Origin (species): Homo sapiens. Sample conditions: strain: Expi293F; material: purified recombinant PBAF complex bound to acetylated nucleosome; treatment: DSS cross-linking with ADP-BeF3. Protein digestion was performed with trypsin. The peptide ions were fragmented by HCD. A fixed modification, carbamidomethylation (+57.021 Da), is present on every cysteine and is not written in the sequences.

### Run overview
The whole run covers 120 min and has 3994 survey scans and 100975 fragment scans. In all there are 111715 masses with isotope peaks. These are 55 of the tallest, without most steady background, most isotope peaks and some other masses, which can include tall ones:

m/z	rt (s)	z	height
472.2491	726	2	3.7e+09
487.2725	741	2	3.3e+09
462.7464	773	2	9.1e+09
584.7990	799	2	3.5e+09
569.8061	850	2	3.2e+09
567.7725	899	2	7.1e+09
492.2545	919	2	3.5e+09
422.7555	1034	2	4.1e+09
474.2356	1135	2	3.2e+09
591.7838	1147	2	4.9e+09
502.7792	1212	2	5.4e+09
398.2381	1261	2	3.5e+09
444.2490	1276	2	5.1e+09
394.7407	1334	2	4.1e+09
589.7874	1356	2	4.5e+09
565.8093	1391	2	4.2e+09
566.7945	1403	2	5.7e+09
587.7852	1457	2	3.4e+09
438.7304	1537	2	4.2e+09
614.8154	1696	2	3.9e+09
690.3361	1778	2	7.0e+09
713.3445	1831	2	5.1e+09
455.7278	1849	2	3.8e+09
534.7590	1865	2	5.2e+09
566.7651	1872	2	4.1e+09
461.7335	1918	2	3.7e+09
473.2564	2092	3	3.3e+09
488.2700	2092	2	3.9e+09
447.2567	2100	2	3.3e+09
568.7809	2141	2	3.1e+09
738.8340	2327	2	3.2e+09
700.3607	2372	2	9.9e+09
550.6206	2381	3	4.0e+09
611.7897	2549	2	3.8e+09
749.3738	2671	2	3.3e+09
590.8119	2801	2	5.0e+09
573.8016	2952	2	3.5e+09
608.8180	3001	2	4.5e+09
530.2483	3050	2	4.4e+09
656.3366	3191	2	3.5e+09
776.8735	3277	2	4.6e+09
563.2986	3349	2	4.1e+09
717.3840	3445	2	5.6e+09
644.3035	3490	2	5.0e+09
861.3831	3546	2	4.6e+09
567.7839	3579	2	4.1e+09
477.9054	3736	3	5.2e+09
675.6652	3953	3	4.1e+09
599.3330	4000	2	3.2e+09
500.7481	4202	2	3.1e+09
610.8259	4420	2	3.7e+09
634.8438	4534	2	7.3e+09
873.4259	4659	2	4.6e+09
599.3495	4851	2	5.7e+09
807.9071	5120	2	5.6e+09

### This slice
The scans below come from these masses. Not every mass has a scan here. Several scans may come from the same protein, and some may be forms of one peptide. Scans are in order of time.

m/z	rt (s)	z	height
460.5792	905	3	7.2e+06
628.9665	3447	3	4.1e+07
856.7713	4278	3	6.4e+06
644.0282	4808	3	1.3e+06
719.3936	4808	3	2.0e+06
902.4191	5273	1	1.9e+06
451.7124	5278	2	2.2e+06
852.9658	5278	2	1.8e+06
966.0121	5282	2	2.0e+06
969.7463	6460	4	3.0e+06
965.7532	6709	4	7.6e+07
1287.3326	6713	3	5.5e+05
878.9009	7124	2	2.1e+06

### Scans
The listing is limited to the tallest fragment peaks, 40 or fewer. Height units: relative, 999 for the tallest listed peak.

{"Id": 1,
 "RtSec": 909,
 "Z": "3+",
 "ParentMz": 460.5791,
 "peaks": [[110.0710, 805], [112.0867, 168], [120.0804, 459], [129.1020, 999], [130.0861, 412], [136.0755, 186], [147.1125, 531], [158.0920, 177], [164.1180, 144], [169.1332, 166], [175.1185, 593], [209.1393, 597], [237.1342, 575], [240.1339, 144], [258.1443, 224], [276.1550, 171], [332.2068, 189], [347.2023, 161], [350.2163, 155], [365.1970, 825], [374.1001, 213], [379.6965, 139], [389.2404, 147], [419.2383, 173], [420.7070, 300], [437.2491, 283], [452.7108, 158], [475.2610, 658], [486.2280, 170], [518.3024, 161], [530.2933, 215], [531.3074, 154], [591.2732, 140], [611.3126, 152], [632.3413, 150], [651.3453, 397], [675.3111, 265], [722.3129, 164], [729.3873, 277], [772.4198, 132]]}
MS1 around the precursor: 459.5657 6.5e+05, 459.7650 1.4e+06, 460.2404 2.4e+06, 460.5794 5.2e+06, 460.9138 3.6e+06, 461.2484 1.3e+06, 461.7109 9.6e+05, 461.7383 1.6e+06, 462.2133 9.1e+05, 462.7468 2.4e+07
Peak assignments:
y1+ +K	147.1125
y5+	632.3413
y6+ +P	729.3873
y6++	365.1970
b2+ +HV	237.1342
b3+ +I	350.2163
b4+ +S	437.2491
b6+ +VD	651.3453
y1-H2O+	129.1020
y1-NH3+	130.0861
b3-H2O+	332.2068
b4-H2O+	419.2383
a2+	209.1393
internal NDQK	486.2280
imm. H	110.0710
Sequence: HVISVDPNDQKK
Confidence: high, 99%

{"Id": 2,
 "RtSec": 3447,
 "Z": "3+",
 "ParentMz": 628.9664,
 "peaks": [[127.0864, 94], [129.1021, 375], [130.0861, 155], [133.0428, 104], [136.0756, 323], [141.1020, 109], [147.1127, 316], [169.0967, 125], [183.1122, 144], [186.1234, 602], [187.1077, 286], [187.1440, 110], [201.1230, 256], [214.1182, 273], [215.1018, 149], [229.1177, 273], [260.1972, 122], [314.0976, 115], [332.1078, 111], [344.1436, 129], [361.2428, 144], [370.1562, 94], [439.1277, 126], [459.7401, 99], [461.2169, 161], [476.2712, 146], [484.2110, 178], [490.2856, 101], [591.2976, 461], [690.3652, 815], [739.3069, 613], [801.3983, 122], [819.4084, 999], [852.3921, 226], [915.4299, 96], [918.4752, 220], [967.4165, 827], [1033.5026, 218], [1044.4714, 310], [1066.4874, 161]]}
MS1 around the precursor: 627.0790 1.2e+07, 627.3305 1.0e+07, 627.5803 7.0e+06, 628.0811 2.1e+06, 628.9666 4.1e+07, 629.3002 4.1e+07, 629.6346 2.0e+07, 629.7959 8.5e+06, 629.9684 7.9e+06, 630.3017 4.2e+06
Peak assignments:
y1+ +K	147.1127
y2+ +L	260.1972
y3+ +T	361.2428
y4+ +D	476.2712
y5+ +D	591.2976
y6+ +V	690.3652
y7+ +E	819.4084
y8+ +V	918.4752
y8++	459.7401
y9+ +D	1033.5026
b4+	461.2169
b6+ +YD	739.3069
b6++	370.1562
b7+ +I	852.3921
b8+ +D	967.4165
b8++	484.2110
b9+ +V	1066.4874
y1-H2O+	129.1021
y1-NH3+	130.0861
y7-H2O+	801.3983
internal DV-CO	187.1077
internal DI-CO	201.1230
internal DV	215.1018
internal DI	229.1177
internal DDT-H2O	314.0976
internal DDT	332.1078
internal DID	344.1436
internal CYD	439.1277
imm. C(cam)	133.0428
imm. Y	136.0756
Sequence: KTACYDIDVEVDDTLK
Confidence: high, 99%

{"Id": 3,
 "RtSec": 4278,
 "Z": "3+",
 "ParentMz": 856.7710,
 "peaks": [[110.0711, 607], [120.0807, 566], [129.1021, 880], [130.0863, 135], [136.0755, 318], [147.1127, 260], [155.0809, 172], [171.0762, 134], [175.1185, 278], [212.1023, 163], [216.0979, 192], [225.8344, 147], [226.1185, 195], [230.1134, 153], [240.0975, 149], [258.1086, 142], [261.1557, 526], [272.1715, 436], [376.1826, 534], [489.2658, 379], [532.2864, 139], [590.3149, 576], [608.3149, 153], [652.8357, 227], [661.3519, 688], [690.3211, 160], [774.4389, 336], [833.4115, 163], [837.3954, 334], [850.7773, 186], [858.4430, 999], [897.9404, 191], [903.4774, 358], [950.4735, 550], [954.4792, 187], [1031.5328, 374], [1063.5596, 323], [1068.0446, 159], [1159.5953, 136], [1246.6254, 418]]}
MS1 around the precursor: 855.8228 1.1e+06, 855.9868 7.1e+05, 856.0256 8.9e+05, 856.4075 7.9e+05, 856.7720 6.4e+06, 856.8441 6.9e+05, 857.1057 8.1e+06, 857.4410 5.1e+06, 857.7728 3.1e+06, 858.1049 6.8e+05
Peak assignments:
y1+ +K	147.1127
y2+ +N	261.1557
y3+ +D	376.1826
y4+ +L	489.2658
y5+ +T	590.3149
y6+ +A	661.3519
y7+ +I	774.4389
y8+ +E	903.4774
y9+ +Q	1031.5328
y10+ +Q	1159.5953
y11+ +S	1246.6254
b6+	690.3211
b7+ +F	837.3954
b8+ +L	950.4735
b9+ +L	1063.5596
b9++	532.2864
b15++	833.4115
b16++ +E	897.9404
b17++ +I	954.4792
y1-H2O+	129.1021
y1-NH3+	130.0863
b12-H2O++	652.8357
internal TQ-H2O	212.1023
internal SQ	216.0979
internal TQ	230.1134
internal QE-H2O	240.0975
internal QE	258.1086
imm. F	120.0807
Sequence: KTQMNSFLLSTASQQEIATLDNK
Confidence: high, 99%

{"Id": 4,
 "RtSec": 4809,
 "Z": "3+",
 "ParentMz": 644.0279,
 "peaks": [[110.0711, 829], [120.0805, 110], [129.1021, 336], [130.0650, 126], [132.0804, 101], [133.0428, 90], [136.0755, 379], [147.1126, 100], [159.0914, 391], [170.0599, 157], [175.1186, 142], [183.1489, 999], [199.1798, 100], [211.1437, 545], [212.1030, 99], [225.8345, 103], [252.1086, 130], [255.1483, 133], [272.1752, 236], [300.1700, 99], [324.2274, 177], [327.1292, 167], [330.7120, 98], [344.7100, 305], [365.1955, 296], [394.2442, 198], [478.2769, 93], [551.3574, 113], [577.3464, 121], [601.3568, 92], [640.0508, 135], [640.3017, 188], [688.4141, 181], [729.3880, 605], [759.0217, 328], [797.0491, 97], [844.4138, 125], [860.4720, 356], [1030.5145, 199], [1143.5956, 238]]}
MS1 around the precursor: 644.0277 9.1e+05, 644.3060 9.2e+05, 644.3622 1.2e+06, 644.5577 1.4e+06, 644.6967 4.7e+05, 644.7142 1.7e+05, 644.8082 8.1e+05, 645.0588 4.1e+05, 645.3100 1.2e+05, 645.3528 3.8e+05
Compared with scan 1, this peptide measures about 550.35 Da heavier. Shared peaks include scan 1's y1+, y6+ and y6++.
Peak assignments:
y1+ +K	147.1126
y6+	729.3880
y6++	365.1955
y7+ +D	844.4138
y9+ +SV	1030.5145
y10+ +I	1143.5956
y15++	860.4720
b2+ +PI	211.1437
b3+ +I	324.2274
b5+ +IN	551.3574
b6+ +H	688.4141
b6++	344.7100
b7++ +V	394.2442
y1-H2O+	129.1021
a2+	183.1489
internal PN	212.1030
internal NH	252.1086
internal DPN	327.1292
internal IINH	478.2769
imm. H	110.0711
Sequence: PIIINHVISVDPNDQKK
Confidence: high, 99%

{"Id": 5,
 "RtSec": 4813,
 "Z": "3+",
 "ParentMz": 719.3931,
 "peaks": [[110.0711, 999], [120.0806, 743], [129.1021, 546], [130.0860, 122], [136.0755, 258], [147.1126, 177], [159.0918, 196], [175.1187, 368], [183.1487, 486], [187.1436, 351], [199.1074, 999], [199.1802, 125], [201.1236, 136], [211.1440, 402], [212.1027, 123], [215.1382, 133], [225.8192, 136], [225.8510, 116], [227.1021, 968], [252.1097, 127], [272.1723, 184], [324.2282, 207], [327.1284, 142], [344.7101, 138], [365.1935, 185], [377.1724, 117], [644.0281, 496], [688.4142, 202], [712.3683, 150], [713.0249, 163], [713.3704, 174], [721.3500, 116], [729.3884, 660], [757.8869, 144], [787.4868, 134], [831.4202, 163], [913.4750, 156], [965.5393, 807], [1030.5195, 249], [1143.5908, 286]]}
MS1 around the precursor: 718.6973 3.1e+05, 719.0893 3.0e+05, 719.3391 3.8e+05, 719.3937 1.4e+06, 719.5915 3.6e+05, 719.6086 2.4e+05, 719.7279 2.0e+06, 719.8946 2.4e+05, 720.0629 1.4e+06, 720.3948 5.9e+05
Compared with scan 4, the neutral mass is about 226.10 Da heavier. The two peak together, so the shorter may have broken off the longer in the ion source. Shared peaks include that scan's y1+, y6+, y6++, y9+ and y10+.
Peak assignments:
y1+ +K	147.1126
y6+	729.3884
y6++	365.1935
y9+ +SVD	1030.5195
y10+ +I	1143.5908
y17++	965.5393
y17+++	644.0281
b2+ +PE	227.1021
y1-H2O+	129.1021
y1-NH3+	130.0860
y6-NH3+	712.3683
a2+	199.1074
internal PI-CO	183.1487
internal IS	201.1236
internal PI	211.1440
internal PN	212.1027
internal NH	252.1097
internal PII	324.2282
internal DPN	327.1284
internal PIIINH	688.4142
imm. H	110.0711
Sequence: PEPIIINHVISVDPNDQKK
Confidence: fairly high, 90%

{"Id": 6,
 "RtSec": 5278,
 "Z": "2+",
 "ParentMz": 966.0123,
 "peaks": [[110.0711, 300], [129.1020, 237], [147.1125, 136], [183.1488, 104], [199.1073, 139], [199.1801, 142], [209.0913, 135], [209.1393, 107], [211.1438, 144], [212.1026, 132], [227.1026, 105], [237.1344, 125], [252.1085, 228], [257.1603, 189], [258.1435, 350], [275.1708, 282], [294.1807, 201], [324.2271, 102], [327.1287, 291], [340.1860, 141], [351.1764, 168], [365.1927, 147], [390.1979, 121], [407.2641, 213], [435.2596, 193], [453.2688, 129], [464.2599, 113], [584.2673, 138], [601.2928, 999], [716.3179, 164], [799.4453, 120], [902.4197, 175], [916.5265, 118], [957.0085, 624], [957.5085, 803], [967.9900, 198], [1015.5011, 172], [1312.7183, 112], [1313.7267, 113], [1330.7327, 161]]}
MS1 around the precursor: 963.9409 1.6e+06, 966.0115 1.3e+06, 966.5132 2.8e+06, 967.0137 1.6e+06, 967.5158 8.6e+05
Peak assignments:
y1+ +K	147.1125
y2+ +Q	275.1708
y3+ +D	390.1979
y5+ +PN	601.2928
y6+ +D	716.3179
y8+ +SV	902.4197
y9+ +I	1015.5011
b2+ +EP	227.1026
b3+ +I	340.1860
b4+ +I	453.2688
b8+	916.5265
b12+	1330.7327
y1-H2O+	129.1020
y2-H2O+	257.1603
y2-NH3+	258.1435
y5-NH3+	584.2673
b2-H2O+	209.0913
b4-H2O+	435.2596
b7-H2O+	799.4453
b12-H2O+	1312.7183
a2+	199.1073
prec-H2O++	957.0085
prec-NH3++	957.5085
internal PI-CO	183.1488
internal HV-CO	209.1393
internal PI	211.1438
internal PN	212.1026
internal HV	237.1344
internal NH	252.1085
internal PII	324.2271
internal DPN	327.1287
internal NHV	351.1764
internal INH	365.1927
internal INHV	464.2599
imm. H	110.0711
b12-H2O+ isotope	1313.7267
Sequence: EPIIINHVISVDPNDQK
Confidence: high, 99%

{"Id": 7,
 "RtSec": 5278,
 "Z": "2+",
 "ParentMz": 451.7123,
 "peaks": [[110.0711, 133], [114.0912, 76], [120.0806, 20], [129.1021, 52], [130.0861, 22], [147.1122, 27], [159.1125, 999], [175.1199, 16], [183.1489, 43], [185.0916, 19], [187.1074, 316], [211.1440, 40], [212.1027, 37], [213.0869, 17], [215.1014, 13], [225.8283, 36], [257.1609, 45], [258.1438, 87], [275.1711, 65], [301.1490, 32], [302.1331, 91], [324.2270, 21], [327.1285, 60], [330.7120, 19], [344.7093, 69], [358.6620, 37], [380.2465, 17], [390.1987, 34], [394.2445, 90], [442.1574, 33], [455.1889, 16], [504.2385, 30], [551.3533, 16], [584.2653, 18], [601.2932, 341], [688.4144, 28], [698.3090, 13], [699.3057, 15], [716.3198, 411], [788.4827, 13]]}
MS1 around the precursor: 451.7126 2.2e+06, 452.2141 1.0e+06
Against scan 6, this peptide measures about 1028.60 Da lighter. Shared peaks include scan 6's y1+, y2+, y3+, y5+ and y6+. Shifted by that mass: that scan's b12+ to 302.1331 (b3+ here).
Peak assignments:
y1+ +K	147.1122
y2+ +Q	275.1711
y3+ +D	390.1987
y4+ +N	504.2385
y5+ +P	601.2932
y5++	301.1490
y6+ +D	716.3198
y6++	358.6620
b2+ +SV	187.1074
b3+ +D	302.1331
y1-H2O+	129.1021
y1-NH3+	130.0861
y2-H2O+	257.1609
y2-NH3+	258.1438
y5-NH3+	584.2653
y6-H2O+	698.3090
a2+	159.1125
internal DP-CO	185.0916
internal PN	212.1027
internal DP	213.0869
internal VD	215.1014
internal DPN	327.1285
internal DPND	442.1574
internal PNDQ	455.1889
Sequence: SVDPNDQK
Confidence: high, 99%

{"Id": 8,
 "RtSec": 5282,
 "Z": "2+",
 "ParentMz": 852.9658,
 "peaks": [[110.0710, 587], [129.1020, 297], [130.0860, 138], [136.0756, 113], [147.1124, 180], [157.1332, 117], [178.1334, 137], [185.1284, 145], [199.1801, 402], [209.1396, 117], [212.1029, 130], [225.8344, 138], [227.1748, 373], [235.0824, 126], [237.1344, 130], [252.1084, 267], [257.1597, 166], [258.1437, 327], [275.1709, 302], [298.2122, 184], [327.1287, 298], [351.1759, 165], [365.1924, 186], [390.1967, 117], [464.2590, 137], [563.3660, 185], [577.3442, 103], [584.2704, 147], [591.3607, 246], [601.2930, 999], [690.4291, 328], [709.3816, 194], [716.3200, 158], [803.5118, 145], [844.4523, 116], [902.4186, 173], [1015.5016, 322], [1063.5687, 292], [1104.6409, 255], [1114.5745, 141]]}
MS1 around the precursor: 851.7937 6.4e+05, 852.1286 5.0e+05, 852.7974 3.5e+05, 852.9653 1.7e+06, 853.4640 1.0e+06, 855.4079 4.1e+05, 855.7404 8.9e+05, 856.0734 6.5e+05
Relative to scan 6, the neutral mass is about 226.09 Da lighter. Recurring here: scan 6's y1+, y2+, y3+, y5+, y6+, y8+ and y9+. Shifted by that mass: scan 6's b4+ to 227.1748 (b2+ here), b8+ to 690.4291 (b6+ here), b12+ to 1104.6409 (b10+ here).
Peak assignments:
y1+ +K	147.1124
y2+ +Q	275.1709
y3+ +D	390.1967
y5+ +PN	601.2930
y6+ +D	716.3200
y8+ +SV	902.4186
y9+ +I	1015.5016
y10+ +V	1114.5745
b2+ +II	227.1748
b5+ +INH	591.3607
b6+ +V	690.4291
b7+ +I	803.5118
b10+ +SVD	1104.6409
y1-H2O+	129.1020
y1-NH3+	130.0860
y2-H2O+	257.1597
y2-NH3+	258.1437
y5-NH3+	584.2704
a2+	199.1801
a5+	563.3660
prec-NH3++	844.4523
internal HV-CO	209.1396
internal PN	212.1029
internal HV	237.1344
internal NH	252.1084
internal DPN	327.1287
internal NHV	351.1759
internal INH	365.1924
internal INHV	464.2590
imm. H	110.0710
Sequence: IIINHVISVDPNDQK
Confidence: high, 99%

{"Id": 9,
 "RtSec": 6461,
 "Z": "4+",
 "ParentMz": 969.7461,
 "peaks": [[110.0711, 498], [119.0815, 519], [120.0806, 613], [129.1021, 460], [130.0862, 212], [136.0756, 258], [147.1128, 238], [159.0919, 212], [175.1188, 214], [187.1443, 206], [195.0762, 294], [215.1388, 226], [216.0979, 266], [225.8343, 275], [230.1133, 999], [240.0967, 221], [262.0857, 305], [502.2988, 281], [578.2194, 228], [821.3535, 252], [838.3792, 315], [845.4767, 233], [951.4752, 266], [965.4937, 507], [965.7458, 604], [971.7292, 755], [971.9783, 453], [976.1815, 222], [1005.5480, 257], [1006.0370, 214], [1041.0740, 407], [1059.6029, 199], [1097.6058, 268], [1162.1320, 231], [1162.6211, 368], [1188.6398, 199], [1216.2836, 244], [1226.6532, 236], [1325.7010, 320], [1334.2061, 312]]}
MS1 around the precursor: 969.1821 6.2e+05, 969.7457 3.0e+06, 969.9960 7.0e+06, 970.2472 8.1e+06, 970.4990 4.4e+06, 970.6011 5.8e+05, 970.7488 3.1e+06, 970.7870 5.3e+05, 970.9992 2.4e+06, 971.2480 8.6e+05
Peak assignments:
y1+ +K	147.1128
y4+ +NQL	502.2988
y7+ +ETI	845.4767
y9+ +TI	1059.6029
y10+ +E	1188.6398
y11+ +H	1325.7010
y17++	1005.5480
y18++ +A	1041.0740
y19++ +I	1097.6058
y20++ +E	1162.1320
y32+++	1216.2836
b2+ +TQ	230.1133
b5+ +M[Oxidation]NS	578.2194
b7+ +FL	838.3792
b8+ +L	951.4752
y1-H2O+	129.1021
y1-NH3+	130.0862
b7-NH3+	821.3535
prec-NH3++++	965.4937
internal TL-CO	187.1443
internal TL	215.1388
internal SQ	216.0979
internal M[Oxidation]N	262.0857
imm. H	110.0711
imm. F	120.0806
prec-NH3++++ isotope	965.7458
Sequence: TQM[Oxidation]NSFLLSTASQQEIATLDNKIHETIETINQLK
Confidence: fairly high, 90%

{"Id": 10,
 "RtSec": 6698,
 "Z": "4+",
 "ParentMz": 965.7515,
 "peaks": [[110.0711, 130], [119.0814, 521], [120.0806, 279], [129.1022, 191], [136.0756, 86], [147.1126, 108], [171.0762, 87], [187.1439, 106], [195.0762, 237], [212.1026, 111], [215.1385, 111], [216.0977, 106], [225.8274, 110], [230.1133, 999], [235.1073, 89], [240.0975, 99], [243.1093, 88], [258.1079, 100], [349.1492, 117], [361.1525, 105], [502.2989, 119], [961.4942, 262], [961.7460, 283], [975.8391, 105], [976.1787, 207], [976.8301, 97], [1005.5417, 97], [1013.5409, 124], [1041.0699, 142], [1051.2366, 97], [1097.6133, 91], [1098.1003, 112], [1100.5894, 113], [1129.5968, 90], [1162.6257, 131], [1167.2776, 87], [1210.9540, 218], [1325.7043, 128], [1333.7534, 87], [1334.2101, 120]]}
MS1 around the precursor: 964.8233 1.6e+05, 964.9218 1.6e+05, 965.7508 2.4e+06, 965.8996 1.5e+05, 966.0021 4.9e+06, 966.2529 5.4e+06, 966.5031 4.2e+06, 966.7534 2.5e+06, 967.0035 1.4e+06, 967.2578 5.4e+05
Compared with scan 9, the neutral mass is about 15.98 Da lighter. Recurring here: that scan's b2+, y1+, y4+, y11+, y17++, y18++ and y19++. Shifted by that mass, divided by the ion's charge: that scan's y32+++ to 1210.9540.
Peak assignments:
y1+ +K	147.1126
y4+ +NQL	502.2989
y11+	1325.7043
y17++	1005.5417
y18++ +A	1041.0699
y19++ +I	1097.6133
y26+++	975.8391
y27+++ +L	1013.5409
y28+++ +L	1051.2366
y31+++ +NSF	1167.2776
y32+++ +M	1210.9540
b2+ +TQ	230.1133
b3+ +M	361.1525
y1-H2O+	129.1022
b2-H2O+	212.1026
prec-NH3++++	961.4942
internal TL-CO	187.1439
internal TL	215.1385
internal SQ	216.0977
internal SF	235.1073
internal QE-H2O	240.0975
internal NQ	243.1093
internal QE	258.1079
internal NSF	349.1492
imm. H	110.0711
imm. F	120.0806
prec-NH3++++ isotope	961.7460
y26+++ isotope	976.1787
Sequence: TQMNSFLLSTASQQEIATLDNKIHETIETINQLK
Confidence: fairly high, 90%

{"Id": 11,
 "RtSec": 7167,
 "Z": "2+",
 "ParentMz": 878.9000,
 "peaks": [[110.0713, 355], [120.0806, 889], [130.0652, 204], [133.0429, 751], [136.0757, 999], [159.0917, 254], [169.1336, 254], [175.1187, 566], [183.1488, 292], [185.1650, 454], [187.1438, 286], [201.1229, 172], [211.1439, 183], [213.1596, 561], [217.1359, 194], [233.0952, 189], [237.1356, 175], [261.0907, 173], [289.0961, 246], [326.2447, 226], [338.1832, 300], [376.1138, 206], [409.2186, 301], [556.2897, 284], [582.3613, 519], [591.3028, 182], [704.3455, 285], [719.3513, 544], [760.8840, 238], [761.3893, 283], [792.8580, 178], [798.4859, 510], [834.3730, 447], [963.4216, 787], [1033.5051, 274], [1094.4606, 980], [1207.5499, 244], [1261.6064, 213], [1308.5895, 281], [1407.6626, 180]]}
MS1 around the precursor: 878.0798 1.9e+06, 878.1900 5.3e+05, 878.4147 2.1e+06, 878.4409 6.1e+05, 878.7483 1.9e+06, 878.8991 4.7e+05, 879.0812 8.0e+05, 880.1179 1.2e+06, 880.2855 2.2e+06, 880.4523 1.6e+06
Peak assignments:
y5+	591.3028
y9+	1033.5051
y11+ +DI	1261.6064
y13++ +CY	792.8580
y12-NH3+	1407.6626
imm. C(cam)	133.0429
imm. Y	136.0757
Sequence: TACYDIDVEVDDTLK
Confidence: fairly high, 90%

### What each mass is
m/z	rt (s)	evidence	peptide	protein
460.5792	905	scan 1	HVISVDPNDQKK	SMARCD1 (or a close relative)
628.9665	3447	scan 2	KTACYDIDVEVDDTLK	SMARCD1
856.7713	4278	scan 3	KTQMNSFLLSTASQQEIATLDNK	SMARCD1
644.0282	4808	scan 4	PIIINHVISVDPNDQKK	SMARCD1
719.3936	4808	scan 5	PEPIIINHVISVDPNDQKK	SMARCD1
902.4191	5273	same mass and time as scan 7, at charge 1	SVDPNDQK	SMARCD1 (or a close relative)
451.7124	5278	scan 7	SVDPNDQK	SMARCD1 (or a close relative)
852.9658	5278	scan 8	IIINHVISVDPNDQK	SMARCD1
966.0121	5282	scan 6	EPIIINHVISVDPNDQK	SMARCD1
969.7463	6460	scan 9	TQM[Oxidation]NSFLLSTASQQEIATLDNKIHETIETINQLK	SMARCD1
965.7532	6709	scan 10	TQMNSFLLSTASQQEIATLDNKIHETIETINQLK	SMARCD1
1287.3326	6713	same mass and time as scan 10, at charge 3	TQMNSFLLSTASQQEIATLDNKIHETIETINQLK	SMARCD1
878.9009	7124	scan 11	TACYDIDVEVDDTLK	SMARCD1

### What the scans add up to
- Scans 1, 2, 3, 4, 5, 6, 7, 8, 9, 10 and 11: 10 peptides of SWI/SNF-related matrix-associated actin-dependent regulator of chromatin subfamily D member 1 (SMARCD1, Q96GM5). These scans cover residues 368-435 of its 515 residues. 2 of the peptides could also come from a close relative.